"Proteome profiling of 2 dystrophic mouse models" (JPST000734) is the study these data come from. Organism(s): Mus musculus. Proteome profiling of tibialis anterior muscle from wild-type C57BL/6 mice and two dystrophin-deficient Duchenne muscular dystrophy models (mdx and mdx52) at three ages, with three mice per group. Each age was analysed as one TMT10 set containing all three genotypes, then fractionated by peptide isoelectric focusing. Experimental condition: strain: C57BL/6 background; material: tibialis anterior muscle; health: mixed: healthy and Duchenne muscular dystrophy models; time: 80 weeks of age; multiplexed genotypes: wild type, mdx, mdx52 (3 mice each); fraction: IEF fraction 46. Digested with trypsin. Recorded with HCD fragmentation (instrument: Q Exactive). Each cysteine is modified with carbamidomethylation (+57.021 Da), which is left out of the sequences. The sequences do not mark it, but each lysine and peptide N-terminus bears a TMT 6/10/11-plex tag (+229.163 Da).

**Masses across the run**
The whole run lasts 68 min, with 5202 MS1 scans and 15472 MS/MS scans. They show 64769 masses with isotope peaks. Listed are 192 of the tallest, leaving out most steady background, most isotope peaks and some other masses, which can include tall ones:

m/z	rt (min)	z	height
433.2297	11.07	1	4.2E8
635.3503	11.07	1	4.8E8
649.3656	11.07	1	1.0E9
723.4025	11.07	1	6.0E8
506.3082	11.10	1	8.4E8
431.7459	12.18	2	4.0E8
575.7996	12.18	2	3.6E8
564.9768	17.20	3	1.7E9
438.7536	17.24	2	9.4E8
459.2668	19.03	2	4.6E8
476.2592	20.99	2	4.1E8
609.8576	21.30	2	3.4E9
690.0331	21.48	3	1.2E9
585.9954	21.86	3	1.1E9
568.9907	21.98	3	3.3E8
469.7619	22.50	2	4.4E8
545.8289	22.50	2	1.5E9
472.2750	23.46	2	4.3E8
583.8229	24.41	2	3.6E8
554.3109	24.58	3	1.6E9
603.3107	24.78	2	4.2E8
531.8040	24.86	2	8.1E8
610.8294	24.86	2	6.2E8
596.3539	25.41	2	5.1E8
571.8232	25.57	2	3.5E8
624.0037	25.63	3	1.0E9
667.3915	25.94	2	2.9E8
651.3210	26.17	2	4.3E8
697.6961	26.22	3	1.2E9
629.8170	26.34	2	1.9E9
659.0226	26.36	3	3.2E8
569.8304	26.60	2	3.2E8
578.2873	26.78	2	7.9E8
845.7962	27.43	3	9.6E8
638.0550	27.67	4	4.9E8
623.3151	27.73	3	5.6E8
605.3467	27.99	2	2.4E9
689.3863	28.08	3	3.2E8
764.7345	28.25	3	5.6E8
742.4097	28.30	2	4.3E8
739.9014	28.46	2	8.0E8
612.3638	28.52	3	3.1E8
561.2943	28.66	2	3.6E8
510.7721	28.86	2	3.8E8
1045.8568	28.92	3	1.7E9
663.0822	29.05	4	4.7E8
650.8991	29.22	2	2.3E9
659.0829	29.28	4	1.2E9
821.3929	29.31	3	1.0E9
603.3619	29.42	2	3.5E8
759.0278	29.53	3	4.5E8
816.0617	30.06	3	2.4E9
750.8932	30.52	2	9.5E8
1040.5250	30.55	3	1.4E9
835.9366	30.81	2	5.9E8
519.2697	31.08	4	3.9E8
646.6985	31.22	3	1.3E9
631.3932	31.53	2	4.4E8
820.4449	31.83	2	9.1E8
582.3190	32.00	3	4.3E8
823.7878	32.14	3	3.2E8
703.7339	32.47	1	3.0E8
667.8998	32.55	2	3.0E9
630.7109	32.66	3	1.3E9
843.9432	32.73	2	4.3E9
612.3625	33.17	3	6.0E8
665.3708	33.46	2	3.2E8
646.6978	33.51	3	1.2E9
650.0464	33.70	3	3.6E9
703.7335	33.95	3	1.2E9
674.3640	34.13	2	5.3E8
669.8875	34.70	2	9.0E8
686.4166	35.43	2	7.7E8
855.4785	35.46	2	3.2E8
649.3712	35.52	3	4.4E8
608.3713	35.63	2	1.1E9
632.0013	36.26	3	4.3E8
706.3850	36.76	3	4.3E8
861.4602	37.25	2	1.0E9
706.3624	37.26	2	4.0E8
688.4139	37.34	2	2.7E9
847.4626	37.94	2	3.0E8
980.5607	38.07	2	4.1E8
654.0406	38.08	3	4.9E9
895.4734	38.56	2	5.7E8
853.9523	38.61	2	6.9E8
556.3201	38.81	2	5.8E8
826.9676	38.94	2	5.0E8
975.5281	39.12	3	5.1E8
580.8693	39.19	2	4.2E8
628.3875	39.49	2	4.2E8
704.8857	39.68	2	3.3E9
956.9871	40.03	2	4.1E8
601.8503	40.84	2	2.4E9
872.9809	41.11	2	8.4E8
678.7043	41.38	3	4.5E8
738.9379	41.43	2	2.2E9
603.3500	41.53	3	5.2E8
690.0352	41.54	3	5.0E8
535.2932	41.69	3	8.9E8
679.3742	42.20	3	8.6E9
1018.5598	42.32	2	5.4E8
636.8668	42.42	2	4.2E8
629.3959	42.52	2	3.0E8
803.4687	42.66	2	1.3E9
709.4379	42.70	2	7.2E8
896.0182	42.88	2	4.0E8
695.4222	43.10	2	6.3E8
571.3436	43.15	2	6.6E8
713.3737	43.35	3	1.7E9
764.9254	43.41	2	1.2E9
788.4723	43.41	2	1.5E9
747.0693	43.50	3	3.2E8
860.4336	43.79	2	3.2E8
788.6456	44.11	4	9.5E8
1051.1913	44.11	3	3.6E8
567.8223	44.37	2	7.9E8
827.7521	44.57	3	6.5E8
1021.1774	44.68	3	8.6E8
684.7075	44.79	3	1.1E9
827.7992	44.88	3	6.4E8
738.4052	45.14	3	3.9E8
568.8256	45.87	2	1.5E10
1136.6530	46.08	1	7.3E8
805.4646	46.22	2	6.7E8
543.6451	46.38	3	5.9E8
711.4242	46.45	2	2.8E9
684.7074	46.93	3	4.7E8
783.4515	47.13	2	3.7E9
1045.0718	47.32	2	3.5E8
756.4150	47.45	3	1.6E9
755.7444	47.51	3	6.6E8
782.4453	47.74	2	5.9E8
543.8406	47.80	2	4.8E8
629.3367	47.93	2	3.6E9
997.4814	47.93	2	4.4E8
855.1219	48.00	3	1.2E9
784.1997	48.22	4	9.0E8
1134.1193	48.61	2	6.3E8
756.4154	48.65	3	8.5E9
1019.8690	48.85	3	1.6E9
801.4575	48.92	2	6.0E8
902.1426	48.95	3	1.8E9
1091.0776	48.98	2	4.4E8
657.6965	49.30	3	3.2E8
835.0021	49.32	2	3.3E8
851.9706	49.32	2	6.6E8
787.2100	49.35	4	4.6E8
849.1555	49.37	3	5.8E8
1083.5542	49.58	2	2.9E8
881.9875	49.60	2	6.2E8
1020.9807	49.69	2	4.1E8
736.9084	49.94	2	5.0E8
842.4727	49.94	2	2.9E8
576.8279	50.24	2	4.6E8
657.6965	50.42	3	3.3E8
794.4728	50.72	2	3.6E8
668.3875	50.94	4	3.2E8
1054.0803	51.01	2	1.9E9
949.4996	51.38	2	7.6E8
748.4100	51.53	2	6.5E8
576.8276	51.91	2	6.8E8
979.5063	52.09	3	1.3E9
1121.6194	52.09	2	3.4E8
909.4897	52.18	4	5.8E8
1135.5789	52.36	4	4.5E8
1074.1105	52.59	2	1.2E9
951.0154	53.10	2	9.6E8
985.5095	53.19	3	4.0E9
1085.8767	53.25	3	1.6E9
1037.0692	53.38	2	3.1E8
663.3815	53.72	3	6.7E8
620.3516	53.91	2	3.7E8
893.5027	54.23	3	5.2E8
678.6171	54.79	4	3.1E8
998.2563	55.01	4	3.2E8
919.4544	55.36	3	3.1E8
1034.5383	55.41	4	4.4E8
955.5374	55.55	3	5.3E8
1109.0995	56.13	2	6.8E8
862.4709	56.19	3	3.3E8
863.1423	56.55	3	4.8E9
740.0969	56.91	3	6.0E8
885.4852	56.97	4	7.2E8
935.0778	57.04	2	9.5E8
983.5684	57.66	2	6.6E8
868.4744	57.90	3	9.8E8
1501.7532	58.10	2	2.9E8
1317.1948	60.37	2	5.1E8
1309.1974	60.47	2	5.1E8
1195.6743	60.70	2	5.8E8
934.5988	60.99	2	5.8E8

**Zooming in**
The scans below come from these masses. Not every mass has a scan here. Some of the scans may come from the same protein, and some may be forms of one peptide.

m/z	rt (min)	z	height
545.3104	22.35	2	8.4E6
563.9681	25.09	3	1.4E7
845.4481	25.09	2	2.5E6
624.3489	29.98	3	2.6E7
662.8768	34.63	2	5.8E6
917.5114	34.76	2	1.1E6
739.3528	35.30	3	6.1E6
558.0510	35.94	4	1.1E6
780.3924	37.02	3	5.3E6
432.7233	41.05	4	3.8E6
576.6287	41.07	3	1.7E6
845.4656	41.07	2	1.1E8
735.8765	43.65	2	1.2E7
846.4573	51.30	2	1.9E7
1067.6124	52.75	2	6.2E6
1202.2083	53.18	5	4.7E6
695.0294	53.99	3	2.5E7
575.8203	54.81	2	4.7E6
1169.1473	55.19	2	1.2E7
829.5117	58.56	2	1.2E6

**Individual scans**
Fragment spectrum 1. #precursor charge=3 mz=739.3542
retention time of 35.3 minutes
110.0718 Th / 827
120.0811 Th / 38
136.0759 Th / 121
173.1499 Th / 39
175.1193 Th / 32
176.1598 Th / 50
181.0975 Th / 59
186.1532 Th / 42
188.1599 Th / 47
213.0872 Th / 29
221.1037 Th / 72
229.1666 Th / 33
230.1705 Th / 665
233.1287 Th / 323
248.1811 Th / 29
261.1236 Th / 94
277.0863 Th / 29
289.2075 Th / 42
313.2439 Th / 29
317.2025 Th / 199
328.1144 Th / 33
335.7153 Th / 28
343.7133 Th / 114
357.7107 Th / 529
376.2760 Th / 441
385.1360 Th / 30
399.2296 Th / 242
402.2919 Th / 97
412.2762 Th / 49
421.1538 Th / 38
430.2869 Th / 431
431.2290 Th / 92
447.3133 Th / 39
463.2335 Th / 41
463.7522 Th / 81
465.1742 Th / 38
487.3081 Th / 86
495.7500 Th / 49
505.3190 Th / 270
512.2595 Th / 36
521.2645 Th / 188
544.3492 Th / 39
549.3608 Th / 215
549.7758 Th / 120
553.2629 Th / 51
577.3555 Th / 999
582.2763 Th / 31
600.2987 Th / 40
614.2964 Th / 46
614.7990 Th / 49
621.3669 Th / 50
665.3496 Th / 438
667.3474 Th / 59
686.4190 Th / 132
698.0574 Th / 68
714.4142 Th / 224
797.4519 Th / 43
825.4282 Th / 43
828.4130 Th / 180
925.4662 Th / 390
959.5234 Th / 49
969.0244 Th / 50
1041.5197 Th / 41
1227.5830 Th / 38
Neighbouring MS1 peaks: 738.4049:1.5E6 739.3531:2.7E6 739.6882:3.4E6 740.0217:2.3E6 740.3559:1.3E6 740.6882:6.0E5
Proposed sequence: SLFHM[Oxidation]EDGEPYCEK
Confidence: very strong
Alternative assignments: none found
Protein: LIM domain-binding protein 3 (Ldb3, Q9JKS4)
Matched peaks:
376.2760  y_1
505.3190  y_2
665.3496  y_3
828.4130  y_4
925.4662  y_5
463.2335  y_5^2+
317.2025  b_1
430.2869  b_2
577.3555  b_3
714.4142  b_4
357.7107  b_4^2+
431.2290  b_5^2+
495.7500  b_6^2+
553.2629  b_7^2+
487.3081  y_2-H2O
412.2762  b_2-H2O
797.4519  b_5-CH4SO
1041.5197  b_7-CH4SO
1227.5830  b_9-CH4SO
289.2075  a_1
402.2919  a_2
549.3608  a_3
686.4190  a_4
233.1287  int(PY-CO)
261.1236  int(PY)
277.0863  int(M[Oxidation]E)
421.1538  int(PYC)
110.0718  Imm-H
120.0811  Imm-F
136.0759  Imm-Y
230.1705  tag ion

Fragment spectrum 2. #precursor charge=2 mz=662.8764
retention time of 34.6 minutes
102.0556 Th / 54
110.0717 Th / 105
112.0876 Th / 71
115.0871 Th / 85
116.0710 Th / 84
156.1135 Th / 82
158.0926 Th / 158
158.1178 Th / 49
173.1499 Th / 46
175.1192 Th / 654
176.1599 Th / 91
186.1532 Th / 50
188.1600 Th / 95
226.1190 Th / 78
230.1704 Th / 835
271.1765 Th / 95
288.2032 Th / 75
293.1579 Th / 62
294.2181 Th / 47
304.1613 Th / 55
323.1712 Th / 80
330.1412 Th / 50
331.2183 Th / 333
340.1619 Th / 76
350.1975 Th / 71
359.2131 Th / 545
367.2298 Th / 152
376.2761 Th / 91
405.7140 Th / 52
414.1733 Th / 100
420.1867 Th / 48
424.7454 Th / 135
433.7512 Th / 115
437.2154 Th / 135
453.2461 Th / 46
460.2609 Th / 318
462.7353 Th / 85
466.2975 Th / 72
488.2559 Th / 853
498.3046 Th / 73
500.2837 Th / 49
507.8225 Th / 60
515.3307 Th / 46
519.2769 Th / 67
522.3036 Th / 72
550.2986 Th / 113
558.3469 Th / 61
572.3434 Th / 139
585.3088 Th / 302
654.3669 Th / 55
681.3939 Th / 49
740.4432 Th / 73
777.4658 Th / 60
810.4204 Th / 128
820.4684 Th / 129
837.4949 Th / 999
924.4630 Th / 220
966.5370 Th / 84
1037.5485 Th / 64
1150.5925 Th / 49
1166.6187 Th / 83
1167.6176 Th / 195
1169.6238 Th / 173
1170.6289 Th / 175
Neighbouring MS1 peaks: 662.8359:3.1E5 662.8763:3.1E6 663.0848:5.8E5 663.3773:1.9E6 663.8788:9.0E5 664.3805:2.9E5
Proposed sequence: EEPPQNLLR
Confidence: very strong
Alternative assignments: none found
Protein: Protein-L-isoaspartate O-methyltransferase domain-containing protein 1 (Pcmtd1, P59913)
Matched peaks:
175.1192  y_1
288.2032  y_2
515.3307  y_4
740.4432  y_6
837.4949  y_7
966.5370  y_8
359.2131  b_1
488.2559  b_2
585.3088  b_3
810.4204  b_5
924.4630  b_6
1037.5485  b_7
158.0926  y_1-NH3
271.1765  y_2-NH3
498.3046  y_4-NH3
820.4684  y_7-NH3
331.2183  a_1
460.2609  a_2
654.3669  precursor-NH3^2+
226.1190  int(PQ)
323.1712  int(PPQ)
340.1619  int(PQN)
437.2154  int(PPQN)
453.2461  int(PQNL)
550.2986  int(PPQNL)
102.0556  Imm-E
112.0876  Imm-R-NH3
230.1704  tag ion

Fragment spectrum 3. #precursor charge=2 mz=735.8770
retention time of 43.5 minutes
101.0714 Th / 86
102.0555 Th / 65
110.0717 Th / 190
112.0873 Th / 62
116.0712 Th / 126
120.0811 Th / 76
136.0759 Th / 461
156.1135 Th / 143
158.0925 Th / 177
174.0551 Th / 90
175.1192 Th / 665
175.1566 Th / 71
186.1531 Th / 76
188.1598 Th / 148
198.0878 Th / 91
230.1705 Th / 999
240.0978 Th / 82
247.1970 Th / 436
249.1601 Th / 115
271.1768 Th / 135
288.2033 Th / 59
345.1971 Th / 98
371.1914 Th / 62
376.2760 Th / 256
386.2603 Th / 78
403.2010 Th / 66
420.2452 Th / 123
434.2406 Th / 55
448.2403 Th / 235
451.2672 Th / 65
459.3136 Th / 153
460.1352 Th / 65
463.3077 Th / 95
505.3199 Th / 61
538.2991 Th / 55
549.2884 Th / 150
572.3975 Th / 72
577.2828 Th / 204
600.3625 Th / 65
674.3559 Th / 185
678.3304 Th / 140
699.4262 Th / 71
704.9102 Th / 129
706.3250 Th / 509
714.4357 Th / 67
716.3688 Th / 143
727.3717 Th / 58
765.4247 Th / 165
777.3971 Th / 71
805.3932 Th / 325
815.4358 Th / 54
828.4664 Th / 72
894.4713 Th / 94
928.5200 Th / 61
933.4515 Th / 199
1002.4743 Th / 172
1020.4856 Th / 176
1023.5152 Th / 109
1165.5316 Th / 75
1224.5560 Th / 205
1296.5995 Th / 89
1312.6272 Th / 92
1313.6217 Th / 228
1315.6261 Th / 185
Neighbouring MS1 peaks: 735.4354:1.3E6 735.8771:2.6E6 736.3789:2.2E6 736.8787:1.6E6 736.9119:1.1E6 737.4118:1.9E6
Proposed sequence: W[Dioxidation]EEVQSYIR
Confidence: strong
Alternative assignments: none found
Protein: Kinectin (Ktn1, Q61595)
Matched peaks:
175.1192  y_1
288.2033  y_2
451.2672  y_3
538.2991  y_4
765.4247  y_6
894.4713  y_7
1023.5152  y_8
448.2403  b_1
577.2828  b_2
706.3250  b_3
805.3932  b_4
933.4515  b_5
1020.4856  b_6
158.0925  y_1-NH3
271.1768  y_2-NH3
434.2406  y_3-NH3
1002.4743  b_6-H2O
1165.5316  b_7-H2O
420.2452  a_1
549.2884  a_2
678.3304  a_3
777.3971  a_4
101.0714  Imm-Q
102.0555  Imm-E
112.0873  Imm-R-NH3
136.0759  Imm-Y
230.1705  tag ion

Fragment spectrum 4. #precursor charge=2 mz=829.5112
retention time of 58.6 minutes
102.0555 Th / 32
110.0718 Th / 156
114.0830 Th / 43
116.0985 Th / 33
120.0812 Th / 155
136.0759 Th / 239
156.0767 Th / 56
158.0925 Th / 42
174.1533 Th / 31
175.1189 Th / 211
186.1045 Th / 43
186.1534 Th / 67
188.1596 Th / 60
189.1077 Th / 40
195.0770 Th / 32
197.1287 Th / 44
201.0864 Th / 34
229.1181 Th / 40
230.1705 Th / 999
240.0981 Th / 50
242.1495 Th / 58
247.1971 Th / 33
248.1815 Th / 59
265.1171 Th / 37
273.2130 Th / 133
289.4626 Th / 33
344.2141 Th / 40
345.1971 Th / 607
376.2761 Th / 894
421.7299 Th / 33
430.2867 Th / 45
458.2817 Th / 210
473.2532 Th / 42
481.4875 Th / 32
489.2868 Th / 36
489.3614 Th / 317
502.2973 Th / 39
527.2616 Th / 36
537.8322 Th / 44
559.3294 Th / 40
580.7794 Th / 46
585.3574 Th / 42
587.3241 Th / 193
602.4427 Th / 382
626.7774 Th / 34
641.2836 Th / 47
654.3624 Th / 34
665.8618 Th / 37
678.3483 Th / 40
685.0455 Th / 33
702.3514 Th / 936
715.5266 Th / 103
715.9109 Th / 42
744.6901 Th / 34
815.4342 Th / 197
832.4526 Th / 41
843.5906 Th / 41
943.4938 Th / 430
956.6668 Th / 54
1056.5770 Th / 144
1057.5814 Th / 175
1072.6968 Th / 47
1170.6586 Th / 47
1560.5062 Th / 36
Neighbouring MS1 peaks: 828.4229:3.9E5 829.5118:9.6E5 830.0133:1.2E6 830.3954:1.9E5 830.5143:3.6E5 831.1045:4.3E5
Proposed sequence: DLEDLQILIK
Confidence: very strong
Alternative assignments: none found
Protein: Aconitate hydratase, mitochondrial (Aco2, Q99KI0)
Matched peaks:
376.2761  y_1
489.3614  y_2
602.4427  y_3
715.5266  y_4
843.5906  y_5
956.6668  y_6
345.1971  b_1
458.2817  b_2
587.3241  b_3
702.3514  b_4
815.4342  b_5
943.4938  b_6
1056.5770  b_7
430.2867  a_2
559.3294  a_3
229.1181  int(DL)
242.1495  int(LQ)
102.0555  Imm-E
230.1705  tag ion
1057.5814  b_7 iso1

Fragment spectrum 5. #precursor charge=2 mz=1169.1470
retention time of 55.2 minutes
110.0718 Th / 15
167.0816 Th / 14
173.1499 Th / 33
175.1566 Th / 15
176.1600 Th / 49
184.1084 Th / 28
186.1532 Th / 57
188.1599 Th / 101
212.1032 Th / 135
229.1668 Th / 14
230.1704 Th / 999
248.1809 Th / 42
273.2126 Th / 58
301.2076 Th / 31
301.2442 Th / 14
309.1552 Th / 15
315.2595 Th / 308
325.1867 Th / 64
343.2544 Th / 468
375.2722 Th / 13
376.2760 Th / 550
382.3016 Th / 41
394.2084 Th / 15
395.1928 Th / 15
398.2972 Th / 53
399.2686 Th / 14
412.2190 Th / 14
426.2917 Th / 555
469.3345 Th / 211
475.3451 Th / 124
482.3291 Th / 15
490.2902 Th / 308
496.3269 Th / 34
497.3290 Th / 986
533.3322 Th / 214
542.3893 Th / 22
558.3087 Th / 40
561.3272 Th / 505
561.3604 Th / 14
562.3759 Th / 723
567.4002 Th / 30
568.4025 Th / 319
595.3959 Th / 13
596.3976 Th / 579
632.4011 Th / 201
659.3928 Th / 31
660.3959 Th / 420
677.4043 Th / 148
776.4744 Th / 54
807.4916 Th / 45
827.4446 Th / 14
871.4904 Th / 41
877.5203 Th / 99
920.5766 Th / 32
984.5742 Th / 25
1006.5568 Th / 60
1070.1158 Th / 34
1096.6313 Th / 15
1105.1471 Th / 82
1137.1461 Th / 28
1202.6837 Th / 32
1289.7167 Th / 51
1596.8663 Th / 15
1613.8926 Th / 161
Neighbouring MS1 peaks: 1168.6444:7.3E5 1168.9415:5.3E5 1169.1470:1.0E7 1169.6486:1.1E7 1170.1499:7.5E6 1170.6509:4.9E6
Proposed sequence: LM[Oxidation]AVPNLSM[Oxidation]LETVDSVK
Confidence: very strong
Alternative assignments: none found
Protein: Pyridoxal phosphate homeostasis protein (Plpbp, Q9Z2Y8)
Matched peaks:
376.2760  y_1
475.3451  y_2
562.3759  y_3
677.4043  y_4
776.4744  y_5
877.5203  y_6
1006.5568  y_7
343.2544  b_1
490.2902  b_2
561.3272  b_3
660.3959  b_4
871.4904  b_6
984.5742  b_7
659.3928  y_4-H2O
1202.6837  y_9-CH4SO
1289.7167  y_10-CH4SO
1613.8926  y_13-CH4SO
426.2917  b_2-CH4SO
497.3290  b_3-CH4SO
596.3976  b_4-CH4SO
807.4916  b_6-CH4SO
920.5766  b_7-CH4SO
315.2595  a_1
533.3322  a_3
632.4011  a_4
1137.1461  precursor-CH4SO^2+
184.1084  int(PN-CO)
212.1032  int(PN)
325.1867  int(PNL)
412.2190  int(PNLS)
230.1704  tag ion

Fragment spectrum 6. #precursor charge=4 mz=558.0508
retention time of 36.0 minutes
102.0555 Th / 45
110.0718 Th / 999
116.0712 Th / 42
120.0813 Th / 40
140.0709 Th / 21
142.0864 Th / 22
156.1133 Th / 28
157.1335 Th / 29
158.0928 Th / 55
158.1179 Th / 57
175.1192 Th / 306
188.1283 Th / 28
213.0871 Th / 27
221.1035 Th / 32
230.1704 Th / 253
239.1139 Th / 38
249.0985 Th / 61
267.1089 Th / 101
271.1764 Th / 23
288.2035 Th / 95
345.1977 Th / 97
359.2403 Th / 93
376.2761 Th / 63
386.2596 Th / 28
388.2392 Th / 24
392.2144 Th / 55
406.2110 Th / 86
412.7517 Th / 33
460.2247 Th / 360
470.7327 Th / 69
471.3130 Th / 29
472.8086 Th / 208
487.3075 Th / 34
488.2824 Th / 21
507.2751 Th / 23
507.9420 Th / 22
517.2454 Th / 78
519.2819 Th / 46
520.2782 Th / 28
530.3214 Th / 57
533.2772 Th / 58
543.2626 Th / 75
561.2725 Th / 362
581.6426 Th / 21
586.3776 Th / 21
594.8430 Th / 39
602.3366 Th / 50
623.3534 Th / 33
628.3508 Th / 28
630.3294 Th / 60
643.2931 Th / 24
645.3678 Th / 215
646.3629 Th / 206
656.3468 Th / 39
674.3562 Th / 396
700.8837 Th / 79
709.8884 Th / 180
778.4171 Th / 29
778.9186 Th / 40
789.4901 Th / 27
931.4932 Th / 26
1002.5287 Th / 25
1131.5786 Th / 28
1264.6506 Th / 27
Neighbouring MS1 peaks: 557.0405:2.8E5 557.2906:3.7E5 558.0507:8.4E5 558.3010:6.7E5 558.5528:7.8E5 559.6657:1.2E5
Proposed sequence: DDTLHETEDVKEAIR
Confidence: very strong
Alternative assignments: none found
Protein: Cytochrome b-c1 complex subunit 7 (Uqcrb, Q9D855)
Matched peaks:
175.1192  y_1
288.2035  y_2
359.2403  y_3
488.2824  y_4
472.8086  y_6^2+
530.3214  y_7^2+
594.8430  y_8^2+
645.3678  y_9^2+
709.8884  y_10^2+
778.4171  y_11^2+
519.2819  y_11^3+
345.1977  b_1
460.2247  b_2
561.2725  b_3
674.3562  b_4
406.2110  b_5^2+
470.7327  b_6^2+
643.2931  b_9^2+
158.0928  y_1-NH3
271.1764  y_2-NH3
700.8837  y_10-H2O^2+
543.2626  b_3-H2O
656.3468  b_4-H2O
533.2772  a_3
646.3629  a_4
239.1139  int(HE-CO)
249.0985  int(HE-H2O)
267.1089  int(HE)
487.3075  int(KE)
586.3776  int(VKE)
102.0555  Imm-E
110.0718  Imm-H
230.1704  tag ion
778.9186  y_11^2+ iso1

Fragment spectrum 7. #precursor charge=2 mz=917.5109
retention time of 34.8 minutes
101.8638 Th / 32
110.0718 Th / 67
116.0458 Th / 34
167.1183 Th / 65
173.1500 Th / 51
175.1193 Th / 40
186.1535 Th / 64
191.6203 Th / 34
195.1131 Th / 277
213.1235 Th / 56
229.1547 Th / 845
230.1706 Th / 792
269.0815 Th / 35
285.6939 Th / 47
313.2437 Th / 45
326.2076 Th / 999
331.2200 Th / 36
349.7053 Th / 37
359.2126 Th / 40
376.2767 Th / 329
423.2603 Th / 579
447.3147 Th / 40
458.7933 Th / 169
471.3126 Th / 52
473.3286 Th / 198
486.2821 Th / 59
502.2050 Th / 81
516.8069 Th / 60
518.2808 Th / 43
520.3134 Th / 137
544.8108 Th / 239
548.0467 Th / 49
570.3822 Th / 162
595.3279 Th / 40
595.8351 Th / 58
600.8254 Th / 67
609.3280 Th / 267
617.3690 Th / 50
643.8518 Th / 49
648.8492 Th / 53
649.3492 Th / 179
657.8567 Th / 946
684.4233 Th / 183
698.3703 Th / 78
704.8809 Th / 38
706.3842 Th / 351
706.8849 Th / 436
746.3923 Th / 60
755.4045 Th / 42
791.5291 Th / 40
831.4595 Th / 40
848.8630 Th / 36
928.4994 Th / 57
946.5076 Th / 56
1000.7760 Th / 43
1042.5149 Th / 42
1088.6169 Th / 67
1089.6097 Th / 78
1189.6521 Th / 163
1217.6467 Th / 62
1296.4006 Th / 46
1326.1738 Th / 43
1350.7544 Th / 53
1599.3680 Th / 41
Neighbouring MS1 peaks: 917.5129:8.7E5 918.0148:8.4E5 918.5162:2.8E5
Proposed sequence: ESNKGNEPPPPPL
Confidence: very strong
Alternative assignments: none found
Protein: E3 ubiquitin-protein ligase KCMF1 (Kcmf1, Q80UY2)
Matched peaks:
229.1547  y_2
326.2076  y_3
423.2603  y_4
520.3134  y_5
617.3690  y_6
359.2126  b_1
1088.6169  b_6
544.8108  b_6^2+
1217.6467  b_7
609.3280  b_7^2+
657.8567  b_8^2+
706.3842  b_9^2+
648.8492  b_8-H2O^2+
649.3492  b_8-NH3^2+
746.3923  b_10-NH3^2+
331.2200  a_1
1189.6521  a_7
167.1183  int(PP-CO)
195.1131  int(PP)
230.1706  tag ion
706.8849  b_9^2+ iso1

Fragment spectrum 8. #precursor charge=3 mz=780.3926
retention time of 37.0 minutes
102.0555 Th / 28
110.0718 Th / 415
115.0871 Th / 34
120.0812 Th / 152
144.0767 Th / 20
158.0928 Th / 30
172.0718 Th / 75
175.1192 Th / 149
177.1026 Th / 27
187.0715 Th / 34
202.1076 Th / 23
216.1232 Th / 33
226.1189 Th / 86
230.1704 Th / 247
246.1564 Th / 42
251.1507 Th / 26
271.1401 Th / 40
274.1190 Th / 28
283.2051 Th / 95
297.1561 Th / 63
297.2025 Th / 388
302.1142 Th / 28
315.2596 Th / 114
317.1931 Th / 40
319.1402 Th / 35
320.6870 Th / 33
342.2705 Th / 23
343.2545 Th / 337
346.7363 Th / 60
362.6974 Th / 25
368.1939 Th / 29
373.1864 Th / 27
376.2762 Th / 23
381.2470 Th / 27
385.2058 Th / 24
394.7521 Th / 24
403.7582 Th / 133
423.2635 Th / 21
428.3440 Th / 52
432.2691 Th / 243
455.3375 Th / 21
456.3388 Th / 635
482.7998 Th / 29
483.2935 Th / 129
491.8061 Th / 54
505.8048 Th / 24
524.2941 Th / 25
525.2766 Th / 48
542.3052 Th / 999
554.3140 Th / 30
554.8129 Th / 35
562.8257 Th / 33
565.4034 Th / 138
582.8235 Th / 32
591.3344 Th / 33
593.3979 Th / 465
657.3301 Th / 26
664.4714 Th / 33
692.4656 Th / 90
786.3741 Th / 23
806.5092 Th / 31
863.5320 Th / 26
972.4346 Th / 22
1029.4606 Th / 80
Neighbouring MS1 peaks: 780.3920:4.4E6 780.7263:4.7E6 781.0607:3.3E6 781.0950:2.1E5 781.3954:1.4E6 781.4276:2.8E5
Proposed sequence: ILHVNGFNGEGGEEDPQAAR
Confidence: very strong
Alternative assignments: none found
Protein: Guanine nucleotide-binding protein G(s) subunit alpha isoforms XLas (Gnas, Q6R0H7)
Matched peaks:
175.1192  y_1
246.1564  y_2
317.1931  y_3
542.3052  y_5
657.3301  y_6
786.3741  y_7
972.4346  y_9
1029.4606  y_10
343.2545  b_1
456.3388  b_2
593.3979  b_3
297.2025  b_3^2+
692.4656  b_4
346.7363  b_4^2+
806.5092  b_5
403.7582  b_5^2+
863.5320  b_6
432.2691  b_6^2+
505.8048  b_7^2+
562.8257  b_8^2+
591.3344  b_9^2+
158.0928  y_1-NH3
525.2766  y_5-NH3
394.7521  b_5-H2O^2+
423.2635  b_6-H2O^2+
554.3140  b_8-NH3^2+
582.8235  b_9-NH3^2+
315.2596  a_1
428.3440  a_2
565.4034  a_3
664.4714  a_4
144.0767  int(NG-CO)
172.0718  int(NG)
187.0715  int(GE)
226.1189  int(PQ)
251.1507  int(LH)
271.1401  int(VNG)
297.1561  int(PQA)
319.1402  int(NGF)
368.1939  int(PQAA)
102.0555  Imm-E
110.0718  Imm-H
120.0812  Imm-F
230.1704  tag ion
554.8129  b_8-NH3^2+ iso1

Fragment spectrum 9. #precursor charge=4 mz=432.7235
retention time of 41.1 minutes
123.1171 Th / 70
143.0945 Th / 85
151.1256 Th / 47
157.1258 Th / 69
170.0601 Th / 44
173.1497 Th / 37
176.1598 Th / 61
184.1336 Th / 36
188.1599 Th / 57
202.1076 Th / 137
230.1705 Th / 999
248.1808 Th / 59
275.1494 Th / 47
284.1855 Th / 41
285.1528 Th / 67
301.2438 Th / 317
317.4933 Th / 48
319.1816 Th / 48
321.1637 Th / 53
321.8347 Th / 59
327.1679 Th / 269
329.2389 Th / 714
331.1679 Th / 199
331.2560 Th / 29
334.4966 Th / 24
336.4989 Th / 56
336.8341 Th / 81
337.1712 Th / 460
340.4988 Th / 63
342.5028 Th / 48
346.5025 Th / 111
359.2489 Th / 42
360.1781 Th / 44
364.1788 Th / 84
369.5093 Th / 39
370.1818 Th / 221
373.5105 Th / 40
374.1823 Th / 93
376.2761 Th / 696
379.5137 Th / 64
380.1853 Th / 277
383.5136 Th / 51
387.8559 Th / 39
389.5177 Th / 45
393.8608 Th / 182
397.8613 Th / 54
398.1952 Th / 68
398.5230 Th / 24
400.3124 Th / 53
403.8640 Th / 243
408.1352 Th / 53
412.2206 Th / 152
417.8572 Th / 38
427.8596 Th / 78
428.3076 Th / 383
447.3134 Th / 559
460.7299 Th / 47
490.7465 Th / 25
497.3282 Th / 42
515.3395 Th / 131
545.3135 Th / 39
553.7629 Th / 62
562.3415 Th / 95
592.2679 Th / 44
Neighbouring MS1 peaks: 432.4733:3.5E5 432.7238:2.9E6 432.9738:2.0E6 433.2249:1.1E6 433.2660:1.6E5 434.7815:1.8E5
Proposed sequence: VVSPWNSEDAK + a calcium ion in place of two protons (+37.947 Da) (site open)
Confidence: strong
Alternative assignments: none found
Protein: Pyruvate dehydrogenase E1 component subunit beta, mitochondrial (Pdhb, Q9D051)
Matched peaks:
376.2761  y_1
447.3134  y_2
562.3415  y_3
329.2389  b_1
428.3076  b_2
515.3395  b_3
359.2489  y_1-NH3
545.3135  y_3-NH3
497.3282  b_3-H2O
301.2438  a_1
400.3124  a_2
230.1705  tag ion

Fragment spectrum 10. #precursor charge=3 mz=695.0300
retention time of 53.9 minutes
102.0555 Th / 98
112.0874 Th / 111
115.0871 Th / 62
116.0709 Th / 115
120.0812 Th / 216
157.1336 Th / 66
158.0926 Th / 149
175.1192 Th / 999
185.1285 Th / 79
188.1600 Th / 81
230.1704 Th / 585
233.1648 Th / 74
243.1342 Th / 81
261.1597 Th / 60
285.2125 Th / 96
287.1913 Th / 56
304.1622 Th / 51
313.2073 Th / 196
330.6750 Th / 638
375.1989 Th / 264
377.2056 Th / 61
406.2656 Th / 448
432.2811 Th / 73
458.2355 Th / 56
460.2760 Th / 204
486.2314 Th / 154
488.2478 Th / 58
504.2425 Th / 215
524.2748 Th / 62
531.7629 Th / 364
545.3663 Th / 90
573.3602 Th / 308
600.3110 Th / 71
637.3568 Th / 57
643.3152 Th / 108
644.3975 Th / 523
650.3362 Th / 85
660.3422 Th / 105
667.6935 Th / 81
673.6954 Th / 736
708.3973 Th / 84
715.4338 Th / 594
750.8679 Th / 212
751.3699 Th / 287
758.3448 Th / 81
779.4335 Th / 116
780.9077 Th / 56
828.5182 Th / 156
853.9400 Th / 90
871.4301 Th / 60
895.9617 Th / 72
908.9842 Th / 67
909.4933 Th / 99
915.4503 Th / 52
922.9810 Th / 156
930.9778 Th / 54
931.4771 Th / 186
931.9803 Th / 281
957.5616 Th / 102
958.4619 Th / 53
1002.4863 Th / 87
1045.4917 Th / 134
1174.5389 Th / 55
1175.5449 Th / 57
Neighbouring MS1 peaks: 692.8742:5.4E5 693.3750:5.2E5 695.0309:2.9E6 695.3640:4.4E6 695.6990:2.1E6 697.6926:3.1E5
Proposed sequence: M[Oxidation]FLAALESSLDREAER
Confidence: very strong
Alternative assignments: none found
Protein: Tripartite motif-containing protein 72 (Trim72, Q1XH17)
Matched peaks:
175.1192  y_1
304.1622  y_2
375.1989  y_3
504.2425  y_4
660.3422  y_5
330.6750  y_5^2+
488.2478  y_8^2+
531.7629  y_9^2+
853.9400  y_15^2+
377.2056  b_1
524.2748  b_2
637.3568  b_3
708.3973  b_4
779.4335  b_5
158.0926  y_1-NH3
486.2314  y_4-H2O
643.3152  y_5-NH3
758.3448  y_6-NH3
871.4301  y_7-NH3
958.4619  y_8-NH3
1045.4917  y_9-NH3
1174.5389  y_10-NH3
460.2760  b_2-CH4SO
573.3602  b_3-CH4SO
644.3975  b_4-CH4SO
715.4338  b_5-CH4SO
828.5182  b_6-CH4SO
957.5616  b_7-CH4SO
673.6954  precursor-CH4SO^3+
102.0555  Imm-E
112.0874  Imm-R-NH3
120.0812  Imm-F
230.1704  tag ion
1175.5449  y_10-NH3 iso1

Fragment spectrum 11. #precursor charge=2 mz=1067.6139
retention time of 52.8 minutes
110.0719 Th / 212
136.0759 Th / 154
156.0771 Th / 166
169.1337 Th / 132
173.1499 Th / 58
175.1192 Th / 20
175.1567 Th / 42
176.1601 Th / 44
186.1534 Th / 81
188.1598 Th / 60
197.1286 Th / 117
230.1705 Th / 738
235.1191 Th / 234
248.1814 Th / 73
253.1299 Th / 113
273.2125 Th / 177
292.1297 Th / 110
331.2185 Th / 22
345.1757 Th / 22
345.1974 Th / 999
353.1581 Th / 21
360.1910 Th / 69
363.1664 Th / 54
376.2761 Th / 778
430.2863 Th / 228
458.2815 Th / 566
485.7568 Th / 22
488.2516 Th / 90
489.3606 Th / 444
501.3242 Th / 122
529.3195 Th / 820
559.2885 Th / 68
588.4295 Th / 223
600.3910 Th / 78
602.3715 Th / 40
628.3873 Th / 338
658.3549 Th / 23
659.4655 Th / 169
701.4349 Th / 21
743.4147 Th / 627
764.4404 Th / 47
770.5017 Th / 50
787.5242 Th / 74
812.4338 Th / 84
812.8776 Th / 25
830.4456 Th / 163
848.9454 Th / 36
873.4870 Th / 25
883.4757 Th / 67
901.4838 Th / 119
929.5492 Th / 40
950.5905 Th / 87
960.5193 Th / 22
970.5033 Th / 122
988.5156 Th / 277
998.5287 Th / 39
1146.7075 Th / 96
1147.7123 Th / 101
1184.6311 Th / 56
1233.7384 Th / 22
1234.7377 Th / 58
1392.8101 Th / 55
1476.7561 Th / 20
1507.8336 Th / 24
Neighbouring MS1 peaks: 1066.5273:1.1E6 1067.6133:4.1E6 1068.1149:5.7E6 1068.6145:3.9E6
Proposed sequence: DLAVDSASPVYQAVIK
Confidence: very strong
Alternative assignments: none found
Protein: LIM domain-binding protein 3 (Ldb3, Q9JKS4)
Matched peaks:
376.2761  y_1
489.3606  y_2
588.4295  y_3
659.4655  y_4
787.5242  y_5
950.5905  y_6
1146.7075  y_8
1233.7384  y_9
345.1974  b_1
458.2815  b_2
529.3195  b_3
628.3873  b_4
743.4147  b_5
830.4456  b_6
901.4838  b_7
988.5156  b_8
1184.6311  b_10
770.5017  y_5-NH3
812.4338  b_6-H2O
883.4757  b_7-H2O
970.5033  b_8-H2O
430.2863  a_2
501.3242  a_3
600.3910  a_4
873.4870  a_7
960.5193  a_8
169.1337  int(PV-CO)
197.1286  int(PV)
292.1297  int(YQ)
360.1910  int(PVY)
363.1664  int(YQA)
488.2516  int(PVYQ)
559.2885  int(PVYQA)
658.3549  int(PVYQAV)
136.0759  Imm-Y
230.1705  tag ion
1147.7123  y_8 iso1

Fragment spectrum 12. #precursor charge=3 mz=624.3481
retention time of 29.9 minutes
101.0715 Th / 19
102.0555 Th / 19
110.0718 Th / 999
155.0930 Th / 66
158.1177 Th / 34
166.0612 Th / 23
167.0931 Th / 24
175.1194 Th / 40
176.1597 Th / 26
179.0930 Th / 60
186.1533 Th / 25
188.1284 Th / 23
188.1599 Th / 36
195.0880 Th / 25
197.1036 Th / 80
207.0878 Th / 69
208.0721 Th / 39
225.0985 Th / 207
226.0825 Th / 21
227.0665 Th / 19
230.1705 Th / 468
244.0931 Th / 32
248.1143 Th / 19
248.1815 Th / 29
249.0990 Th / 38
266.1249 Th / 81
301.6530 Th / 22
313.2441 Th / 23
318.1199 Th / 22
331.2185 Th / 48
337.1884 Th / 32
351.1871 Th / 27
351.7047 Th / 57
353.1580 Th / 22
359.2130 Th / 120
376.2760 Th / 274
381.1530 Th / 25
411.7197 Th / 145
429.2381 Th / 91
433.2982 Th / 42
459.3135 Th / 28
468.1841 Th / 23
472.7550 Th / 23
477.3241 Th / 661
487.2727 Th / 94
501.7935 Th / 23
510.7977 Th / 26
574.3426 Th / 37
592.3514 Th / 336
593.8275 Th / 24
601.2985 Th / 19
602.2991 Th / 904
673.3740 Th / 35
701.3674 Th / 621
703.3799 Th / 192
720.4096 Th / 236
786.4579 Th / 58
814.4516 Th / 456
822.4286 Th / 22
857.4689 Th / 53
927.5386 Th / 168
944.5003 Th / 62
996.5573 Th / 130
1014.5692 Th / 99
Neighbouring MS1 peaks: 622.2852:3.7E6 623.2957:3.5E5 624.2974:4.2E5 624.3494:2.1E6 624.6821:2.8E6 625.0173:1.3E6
Proposed sequence: EQDVLLSHQDTK
Confidence: very strong
Alternative assignments: none found
Protein: Kinectin (Ktn1, Q61595)
Matched peaks:
376.2760  y_1
477.3241  y_2
592.3514  y_3
720.4096  y_4
857.4689  y_5
429.2381  y_5^2+
944.5003  y_6
472.7550  y_6^2+
359.2130  b_1
487.2727  b_2
602.2991  b_3
701.3674  b_4
814.4516  b_5
927.5386  b_6
1014.5692  b_7
459.3135  y_2-H2O
574.3426  y_3-H2O
703.3799  y_4-NH3
351.7047  y_4-H2O^2+
996.5573  b_7-H2O
331.2185  a_1
673.3740  a_4
786.4579  a_5
197.1036  int(SH-CO)
207.0878  int(SH-H2O)
225.0985  int(SH)
244.0931  int(QD)
266.1249  int(HQ)
353.1580  int(SHQ)
381.1530  int(HQD)
468.1841  int(SHQD)
101.0715  Imm-Q
102.0555  Imm-E
110.0718  Imm-H
230.1705  tag ion

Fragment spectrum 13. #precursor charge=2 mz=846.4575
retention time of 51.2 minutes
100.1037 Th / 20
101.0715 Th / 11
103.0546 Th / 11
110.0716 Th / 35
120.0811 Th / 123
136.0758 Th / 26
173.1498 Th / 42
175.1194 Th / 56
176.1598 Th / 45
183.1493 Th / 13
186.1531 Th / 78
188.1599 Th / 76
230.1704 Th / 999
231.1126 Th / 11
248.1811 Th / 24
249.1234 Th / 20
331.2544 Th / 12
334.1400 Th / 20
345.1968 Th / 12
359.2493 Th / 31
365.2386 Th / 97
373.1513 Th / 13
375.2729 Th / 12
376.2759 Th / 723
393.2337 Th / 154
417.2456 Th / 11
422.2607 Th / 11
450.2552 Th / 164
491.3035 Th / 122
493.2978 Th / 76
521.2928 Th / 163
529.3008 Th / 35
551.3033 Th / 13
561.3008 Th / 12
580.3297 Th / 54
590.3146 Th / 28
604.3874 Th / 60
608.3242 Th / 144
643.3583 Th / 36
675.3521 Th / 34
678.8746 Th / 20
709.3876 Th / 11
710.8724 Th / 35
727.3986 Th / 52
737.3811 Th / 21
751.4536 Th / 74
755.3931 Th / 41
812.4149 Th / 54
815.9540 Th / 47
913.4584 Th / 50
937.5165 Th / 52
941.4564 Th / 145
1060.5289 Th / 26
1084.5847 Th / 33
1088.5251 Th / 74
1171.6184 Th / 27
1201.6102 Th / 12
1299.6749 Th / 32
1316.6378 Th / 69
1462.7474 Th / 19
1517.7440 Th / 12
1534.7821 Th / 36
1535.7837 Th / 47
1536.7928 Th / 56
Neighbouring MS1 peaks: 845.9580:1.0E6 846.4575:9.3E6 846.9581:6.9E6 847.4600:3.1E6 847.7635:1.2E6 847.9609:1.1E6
Proposed sequence: YGASFGEFIDK
Confidence: very strong
Alternative assignments: none found
Protein: ATP synthase peripheral stalk subunit b, mitochondrial (Atp5pb, Q9CQQ7)
Matched peaks:
376.2759  y_1
491.3035  y_2
604.3874  y_3
751.4536  y_4
937.5165  y_6
1084.5847  y_7
1171.6184  y_8
1299.6749  y_10
393.2337  b_1
450.2552  b_2
521.2928  b_3
608.3242  b_4
755.3931  b_5
812.4149  b_6
941.4564  b_7
1088.5251  b_8
1201.6102  b_9
1316.6378  b_10
359.2493  y_1-NH3
590.3146  b_4-H2O
737.3811  b_5-H2O
365.2386  a_1
422.2607  a_2
493.2978  a_3
580.3297  a_4
727.3986  a_5
913.4584  a_7
1060.5289  a_8
334.1400  int(FGE)
120.0811  Imm-F
136.0758  Imm-Y
230.1704  tag ion

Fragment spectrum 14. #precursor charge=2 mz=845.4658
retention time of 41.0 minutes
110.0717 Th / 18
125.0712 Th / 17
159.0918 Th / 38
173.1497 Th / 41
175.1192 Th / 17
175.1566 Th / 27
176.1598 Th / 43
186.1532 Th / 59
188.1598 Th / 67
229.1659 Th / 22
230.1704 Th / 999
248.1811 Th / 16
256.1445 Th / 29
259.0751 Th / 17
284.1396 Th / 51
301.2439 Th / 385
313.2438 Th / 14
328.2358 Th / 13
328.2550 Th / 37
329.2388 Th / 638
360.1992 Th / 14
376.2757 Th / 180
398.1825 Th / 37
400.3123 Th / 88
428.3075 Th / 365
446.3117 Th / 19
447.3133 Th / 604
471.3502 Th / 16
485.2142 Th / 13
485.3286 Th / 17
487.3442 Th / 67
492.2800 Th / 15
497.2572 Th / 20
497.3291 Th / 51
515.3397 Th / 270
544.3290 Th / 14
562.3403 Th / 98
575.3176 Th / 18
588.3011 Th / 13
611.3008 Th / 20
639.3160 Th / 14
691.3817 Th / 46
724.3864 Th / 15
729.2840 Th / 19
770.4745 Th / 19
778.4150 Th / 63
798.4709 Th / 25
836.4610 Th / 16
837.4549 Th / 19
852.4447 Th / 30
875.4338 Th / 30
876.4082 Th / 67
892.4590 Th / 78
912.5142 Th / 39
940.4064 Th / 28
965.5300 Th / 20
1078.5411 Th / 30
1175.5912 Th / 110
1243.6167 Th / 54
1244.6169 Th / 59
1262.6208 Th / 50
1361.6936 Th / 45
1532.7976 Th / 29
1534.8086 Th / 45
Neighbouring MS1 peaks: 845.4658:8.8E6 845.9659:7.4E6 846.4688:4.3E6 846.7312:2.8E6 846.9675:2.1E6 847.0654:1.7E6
Relative to scan 9, this peptide measures about 37.95 Da lighter. The peaks in common include scan 9's b_1, b_2, b_3, y_1, y_2 and y_3.
Proposed sequence: VVSPWNSEDAK
Confidence: very strong
Alternative assignments: none found
Protein: Pyruvate dehydrogenase E1 component subunit beta, mitochondrial (Pdhb, Q9D051)
Matched peaks:
376.2757  y_1
447.3133  y_2
562.3403  y_3
691.3817  y_4
778.4150  y_5
892.4590  y_6
1078.5411  y_7
1175.5912  y_8
588.3011  y_8^2+
1262.6208  y_9
1361.6936  y_10
329.2388  b_1
428.3075  b_2
515.3397  b_3
798.4709  b_5
912.5142  b_6
1243.6167  b_9
544.3290  y_3-H2O
875.4338  y_6-NH3
1244.6169  y_9-H2O
497.3291  b_3-H2O
301.2439  a_1
400.3123  a_2
487.3442  a_3
770.4745  a_5
836.4610  precursor-H2O^2+
256.1445  int(PW-CO)
284.1396  int(PW)
398.1825  int(PWN)
485.2142  int(SPWN)
729.2840  int(PWNSED)
159.0918  Imm-W
230.1704  tag ion

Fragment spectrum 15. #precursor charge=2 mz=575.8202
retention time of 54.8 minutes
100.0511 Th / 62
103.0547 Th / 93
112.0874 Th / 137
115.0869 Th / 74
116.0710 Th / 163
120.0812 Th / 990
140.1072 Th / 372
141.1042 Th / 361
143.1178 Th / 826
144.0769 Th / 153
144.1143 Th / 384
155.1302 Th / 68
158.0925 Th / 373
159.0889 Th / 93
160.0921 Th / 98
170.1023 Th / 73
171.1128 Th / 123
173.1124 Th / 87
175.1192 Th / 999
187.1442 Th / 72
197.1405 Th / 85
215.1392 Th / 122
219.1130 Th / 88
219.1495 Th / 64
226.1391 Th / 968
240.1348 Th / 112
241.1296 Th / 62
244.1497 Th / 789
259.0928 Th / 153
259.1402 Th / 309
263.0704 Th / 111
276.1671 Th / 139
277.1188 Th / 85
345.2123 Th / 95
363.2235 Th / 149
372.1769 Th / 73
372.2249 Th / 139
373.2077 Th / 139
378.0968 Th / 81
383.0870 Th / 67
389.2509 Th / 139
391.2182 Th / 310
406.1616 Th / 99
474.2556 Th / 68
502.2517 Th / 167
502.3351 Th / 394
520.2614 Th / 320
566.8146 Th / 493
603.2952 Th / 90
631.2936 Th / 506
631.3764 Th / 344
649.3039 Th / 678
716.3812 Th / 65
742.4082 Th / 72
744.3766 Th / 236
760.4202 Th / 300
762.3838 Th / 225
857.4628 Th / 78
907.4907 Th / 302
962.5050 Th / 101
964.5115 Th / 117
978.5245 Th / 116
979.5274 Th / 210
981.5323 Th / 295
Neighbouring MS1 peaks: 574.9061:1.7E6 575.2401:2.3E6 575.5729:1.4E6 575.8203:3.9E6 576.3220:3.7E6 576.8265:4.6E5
Proposed sequence: MQCILTR
Confidence: weak
Alternative assignments: none found
Protein: E3 ubiquitin-protein ligase KCMF1 (Kcmf1, Q80UY2), if the peptide is right
Matched peaks:
175.1192  y_1
276.1671  y_2
389.2509  y_3
502.3351  y_4
649.3039  b_3
762.3838  b_4
158.0925  y_1-NH3
259.1402  y_2-NH3
372.2249  y_3-NH3
631.2936  b_3-H2O
744.3766  b_4-H2O
857.4628  b_5-H2O
566.8146  precursor-H2O^2+
112.0874  Imm-R-NH3

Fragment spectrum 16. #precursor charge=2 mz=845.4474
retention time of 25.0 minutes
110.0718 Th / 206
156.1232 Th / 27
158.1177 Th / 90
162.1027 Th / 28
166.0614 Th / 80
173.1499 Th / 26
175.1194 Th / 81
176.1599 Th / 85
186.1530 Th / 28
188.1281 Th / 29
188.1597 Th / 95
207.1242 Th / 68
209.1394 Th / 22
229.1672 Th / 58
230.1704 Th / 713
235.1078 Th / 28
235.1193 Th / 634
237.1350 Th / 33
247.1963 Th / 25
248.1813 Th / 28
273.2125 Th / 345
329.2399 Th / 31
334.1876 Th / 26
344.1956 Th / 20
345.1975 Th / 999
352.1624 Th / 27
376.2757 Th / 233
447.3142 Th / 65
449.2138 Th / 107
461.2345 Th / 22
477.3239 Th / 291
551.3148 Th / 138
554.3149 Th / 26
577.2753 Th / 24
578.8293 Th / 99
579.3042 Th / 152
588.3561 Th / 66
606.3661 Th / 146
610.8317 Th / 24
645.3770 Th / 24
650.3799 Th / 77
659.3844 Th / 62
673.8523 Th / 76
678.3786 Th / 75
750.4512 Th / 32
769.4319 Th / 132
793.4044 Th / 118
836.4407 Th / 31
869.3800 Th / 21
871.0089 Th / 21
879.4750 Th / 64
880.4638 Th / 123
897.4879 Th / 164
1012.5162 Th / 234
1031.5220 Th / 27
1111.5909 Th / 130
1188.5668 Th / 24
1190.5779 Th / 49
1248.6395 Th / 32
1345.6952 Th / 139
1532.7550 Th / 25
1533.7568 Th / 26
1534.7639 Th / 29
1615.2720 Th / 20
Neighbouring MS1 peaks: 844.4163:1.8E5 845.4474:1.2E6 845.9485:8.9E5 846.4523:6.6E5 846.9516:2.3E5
Proposed sequence: DPHVDQYETK
Confidence: very strong
Alternative assignments: none found
Protein: EH domain-binding protein 1-like protein 1 (Ehbp1l1, Q99MS7)
Matched peaks:
376.2757  y_1
477.3239  y_2
606.3661  y_3
769.4319  y_4
897.4879  y_5
1012.5162  y_6
1111.5909  y_7
1248.6395  y_8
1345.6952  y_9
345.1975  b_1
579.3042  b_3
678.3786  b_4
793.4044  b_5
461.2345  b_6^2+
588.3561  y_3-H2O
879.4750  y_5-H2O
880.4638  y_5-NH3
551.3148  a_3
650.3799  a_4
836.4407  precursor-H2O^2+
207.1242  int(PH-CO)
209.1394  int(HV-CO)
235.1193  int(PH)
237.1350  int(HV)
334.1876  int(PHV)
352.1624  int(HVD)
449.2138  int(PHVD)
577.2753  int(PHVDQ)
110.0718  Imm-H
230.1704  tag ion

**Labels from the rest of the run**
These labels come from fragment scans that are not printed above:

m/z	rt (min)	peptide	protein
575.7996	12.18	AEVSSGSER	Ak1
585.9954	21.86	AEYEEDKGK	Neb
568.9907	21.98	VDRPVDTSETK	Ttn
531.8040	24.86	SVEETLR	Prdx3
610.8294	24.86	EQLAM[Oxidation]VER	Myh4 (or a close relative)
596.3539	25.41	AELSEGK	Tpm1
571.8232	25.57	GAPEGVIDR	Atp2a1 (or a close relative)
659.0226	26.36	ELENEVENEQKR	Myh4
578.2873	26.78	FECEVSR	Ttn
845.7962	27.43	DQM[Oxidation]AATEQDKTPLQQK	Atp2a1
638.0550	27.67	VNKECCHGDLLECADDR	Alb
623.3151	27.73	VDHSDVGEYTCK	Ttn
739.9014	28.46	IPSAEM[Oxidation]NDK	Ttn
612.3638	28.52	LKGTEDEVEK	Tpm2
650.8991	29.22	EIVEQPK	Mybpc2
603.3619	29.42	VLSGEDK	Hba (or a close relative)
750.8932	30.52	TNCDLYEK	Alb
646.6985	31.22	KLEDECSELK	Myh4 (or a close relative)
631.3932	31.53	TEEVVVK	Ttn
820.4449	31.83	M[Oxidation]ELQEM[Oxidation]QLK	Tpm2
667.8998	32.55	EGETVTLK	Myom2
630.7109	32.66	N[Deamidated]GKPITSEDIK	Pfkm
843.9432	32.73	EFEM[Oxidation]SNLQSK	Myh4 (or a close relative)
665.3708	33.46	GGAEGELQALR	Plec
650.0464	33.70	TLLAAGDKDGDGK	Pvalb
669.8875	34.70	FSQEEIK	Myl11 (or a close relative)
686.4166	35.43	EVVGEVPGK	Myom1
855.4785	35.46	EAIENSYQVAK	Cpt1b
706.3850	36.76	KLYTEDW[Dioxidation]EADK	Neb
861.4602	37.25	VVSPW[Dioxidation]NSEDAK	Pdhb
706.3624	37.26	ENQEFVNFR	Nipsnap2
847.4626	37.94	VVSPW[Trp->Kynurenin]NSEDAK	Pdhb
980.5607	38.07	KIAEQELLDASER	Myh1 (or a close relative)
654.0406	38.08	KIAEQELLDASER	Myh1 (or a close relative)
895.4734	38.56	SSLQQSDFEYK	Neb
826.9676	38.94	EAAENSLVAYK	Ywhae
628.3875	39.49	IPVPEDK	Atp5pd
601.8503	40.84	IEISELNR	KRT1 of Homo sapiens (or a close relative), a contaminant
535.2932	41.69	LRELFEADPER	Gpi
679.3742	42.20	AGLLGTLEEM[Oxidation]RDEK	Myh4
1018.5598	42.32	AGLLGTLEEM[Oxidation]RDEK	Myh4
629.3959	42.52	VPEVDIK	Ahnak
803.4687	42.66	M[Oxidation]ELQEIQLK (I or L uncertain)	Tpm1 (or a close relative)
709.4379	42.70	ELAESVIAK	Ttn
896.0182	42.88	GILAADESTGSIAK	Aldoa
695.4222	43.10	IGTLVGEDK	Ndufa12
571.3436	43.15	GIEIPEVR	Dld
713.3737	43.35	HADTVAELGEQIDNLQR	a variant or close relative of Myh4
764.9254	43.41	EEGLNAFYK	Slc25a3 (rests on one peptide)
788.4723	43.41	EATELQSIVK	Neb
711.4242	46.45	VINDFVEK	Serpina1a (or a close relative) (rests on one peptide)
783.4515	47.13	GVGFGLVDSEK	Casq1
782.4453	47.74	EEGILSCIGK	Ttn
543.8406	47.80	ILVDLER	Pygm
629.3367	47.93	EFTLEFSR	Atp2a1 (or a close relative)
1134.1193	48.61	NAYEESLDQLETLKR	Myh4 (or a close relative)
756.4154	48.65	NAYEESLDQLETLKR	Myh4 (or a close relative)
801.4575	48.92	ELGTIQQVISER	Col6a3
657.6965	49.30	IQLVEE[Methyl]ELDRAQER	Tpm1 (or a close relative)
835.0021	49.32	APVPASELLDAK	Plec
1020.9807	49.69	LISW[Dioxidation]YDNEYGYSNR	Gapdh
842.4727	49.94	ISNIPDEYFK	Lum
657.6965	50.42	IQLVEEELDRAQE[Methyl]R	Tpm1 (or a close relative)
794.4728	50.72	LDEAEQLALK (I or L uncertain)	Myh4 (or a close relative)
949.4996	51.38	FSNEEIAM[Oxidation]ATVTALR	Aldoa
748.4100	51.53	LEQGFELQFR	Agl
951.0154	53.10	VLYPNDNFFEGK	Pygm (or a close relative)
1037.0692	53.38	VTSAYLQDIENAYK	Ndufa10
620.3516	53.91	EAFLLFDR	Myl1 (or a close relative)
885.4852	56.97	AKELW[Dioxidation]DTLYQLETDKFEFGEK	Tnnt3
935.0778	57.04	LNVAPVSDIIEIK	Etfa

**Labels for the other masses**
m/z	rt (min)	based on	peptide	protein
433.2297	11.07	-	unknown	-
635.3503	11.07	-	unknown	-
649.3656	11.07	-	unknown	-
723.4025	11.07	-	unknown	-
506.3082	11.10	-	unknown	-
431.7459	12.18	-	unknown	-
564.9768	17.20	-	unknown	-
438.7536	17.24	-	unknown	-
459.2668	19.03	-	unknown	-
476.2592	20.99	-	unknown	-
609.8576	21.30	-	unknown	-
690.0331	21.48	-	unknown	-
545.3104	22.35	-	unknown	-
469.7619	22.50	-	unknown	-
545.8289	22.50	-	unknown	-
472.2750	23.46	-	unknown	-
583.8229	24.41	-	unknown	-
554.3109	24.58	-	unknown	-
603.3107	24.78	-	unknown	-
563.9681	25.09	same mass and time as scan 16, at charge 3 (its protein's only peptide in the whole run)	DPHVDQYETK	Ehbp1l1 (rests on one peptide)
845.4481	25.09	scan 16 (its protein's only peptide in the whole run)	DPHVDQYETK	Ehbp1l1 (rests on one peptide)
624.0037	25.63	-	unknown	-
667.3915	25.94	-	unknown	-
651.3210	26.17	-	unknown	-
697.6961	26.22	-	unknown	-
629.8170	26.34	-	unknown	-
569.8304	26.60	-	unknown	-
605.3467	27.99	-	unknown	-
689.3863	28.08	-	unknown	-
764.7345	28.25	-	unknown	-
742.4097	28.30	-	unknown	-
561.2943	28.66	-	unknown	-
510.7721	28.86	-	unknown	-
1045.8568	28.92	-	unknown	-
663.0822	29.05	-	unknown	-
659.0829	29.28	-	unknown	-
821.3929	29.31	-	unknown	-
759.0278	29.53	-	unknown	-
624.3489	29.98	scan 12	EQDVLLSHQDTK	Ktn1
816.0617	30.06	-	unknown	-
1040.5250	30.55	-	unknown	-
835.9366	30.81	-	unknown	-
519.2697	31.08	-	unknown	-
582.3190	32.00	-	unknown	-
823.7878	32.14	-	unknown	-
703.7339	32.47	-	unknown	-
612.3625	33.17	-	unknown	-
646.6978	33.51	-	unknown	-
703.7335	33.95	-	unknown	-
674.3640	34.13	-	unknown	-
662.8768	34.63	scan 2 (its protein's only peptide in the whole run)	EEPPQNLLR	Pcmtd1 (rests on one peptide)
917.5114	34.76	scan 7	ESNKGNEPPPPPL	Kcmf1
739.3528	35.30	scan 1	SLFHM[Oxidation]EDGEPYCEK	Ldb3
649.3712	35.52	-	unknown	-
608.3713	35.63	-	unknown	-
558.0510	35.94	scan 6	DDTLHETEDVKEAIR	Uqcrb
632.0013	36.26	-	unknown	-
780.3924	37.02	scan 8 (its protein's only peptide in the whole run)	ILHVNGFNGEGGEEDPQAAR	Gnas (rests on one peptide)
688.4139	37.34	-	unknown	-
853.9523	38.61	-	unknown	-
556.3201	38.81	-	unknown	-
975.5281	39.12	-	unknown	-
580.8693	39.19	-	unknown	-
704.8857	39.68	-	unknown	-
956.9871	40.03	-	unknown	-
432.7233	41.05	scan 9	VVSPWNSEDAK with a calcium ion in place of two protons (+37.947 Da); the site is not settled	Pdhb
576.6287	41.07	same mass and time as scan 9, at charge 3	VVSPWNSEDAK + a calcium ion in place of two protons (+37.947 Da) (site open)	Pdhb
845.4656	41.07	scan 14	VVSPWNSEDAK	Pdhb
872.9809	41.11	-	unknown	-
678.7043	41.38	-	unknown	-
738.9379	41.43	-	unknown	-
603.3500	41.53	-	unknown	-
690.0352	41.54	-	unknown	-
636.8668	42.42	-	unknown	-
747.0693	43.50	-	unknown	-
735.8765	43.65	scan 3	W[Dioxidation]EEVQSYIR	Ktn1
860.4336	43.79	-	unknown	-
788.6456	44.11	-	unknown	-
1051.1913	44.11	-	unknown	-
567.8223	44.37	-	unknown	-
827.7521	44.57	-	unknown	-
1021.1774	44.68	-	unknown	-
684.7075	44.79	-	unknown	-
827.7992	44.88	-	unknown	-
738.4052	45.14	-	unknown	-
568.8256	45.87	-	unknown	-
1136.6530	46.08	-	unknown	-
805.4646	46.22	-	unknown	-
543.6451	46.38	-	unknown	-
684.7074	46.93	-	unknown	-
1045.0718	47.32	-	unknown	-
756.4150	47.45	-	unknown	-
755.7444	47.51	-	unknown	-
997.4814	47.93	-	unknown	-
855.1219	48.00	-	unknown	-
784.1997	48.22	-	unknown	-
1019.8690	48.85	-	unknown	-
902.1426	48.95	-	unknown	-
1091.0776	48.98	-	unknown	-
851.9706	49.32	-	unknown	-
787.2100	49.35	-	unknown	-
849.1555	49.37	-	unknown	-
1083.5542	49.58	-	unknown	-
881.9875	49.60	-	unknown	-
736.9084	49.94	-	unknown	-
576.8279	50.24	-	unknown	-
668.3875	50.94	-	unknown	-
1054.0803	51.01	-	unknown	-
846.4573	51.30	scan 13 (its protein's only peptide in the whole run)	YGASFGEFIDK	Atp5pb (rests on one peptide)
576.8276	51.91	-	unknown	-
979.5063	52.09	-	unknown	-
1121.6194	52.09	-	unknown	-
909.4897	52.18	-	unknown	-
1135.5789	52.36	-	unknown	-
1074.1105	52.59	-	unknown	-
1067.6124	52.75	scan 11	DLAVDSASPVYQAVIK	Ldb3
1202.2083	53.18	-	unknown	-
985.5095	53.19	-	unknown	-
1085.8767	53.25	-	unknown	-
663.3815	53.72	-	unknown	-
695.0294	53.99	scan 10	M[Oxidation]FLAALESSLDREAER	Trim72
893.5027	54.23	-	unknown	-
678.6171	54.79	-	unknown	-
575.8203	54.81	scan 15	MQCILTR (only a guess)	Kcmf1, if the peptide is right
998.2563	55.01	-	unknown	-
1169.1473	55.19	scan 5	LM[Oxidation]AVPNLSM[Oxidation]LETVDSVK	Plpbp
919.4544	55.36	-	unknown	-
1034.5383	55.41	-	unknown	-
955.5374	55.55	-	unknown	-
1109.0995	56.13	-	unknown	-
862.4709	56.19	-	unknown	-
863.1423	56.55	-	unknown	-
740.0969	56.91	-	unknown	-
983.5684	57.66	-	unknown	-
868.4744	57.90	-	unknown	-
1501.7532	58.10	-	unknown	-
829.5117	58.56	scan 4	DLEDLQILIK	Aco2
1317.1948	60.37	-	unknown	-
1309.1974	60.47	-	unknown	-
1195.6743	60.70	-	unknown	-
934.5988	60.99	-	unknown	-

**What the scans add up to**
- Scans 1 and 11: 2 peptides of LIM domain-binding protein 3 (Ldb3, Q9JKS4). These scans cover residues 233-248 and 642-655 of its 723 residues.
- Scans 3 and 12: 2 peptides of Kinectin (Ktn1, Q61595). These scans cover residues 192-203 and 500-508 of its 1327 residues.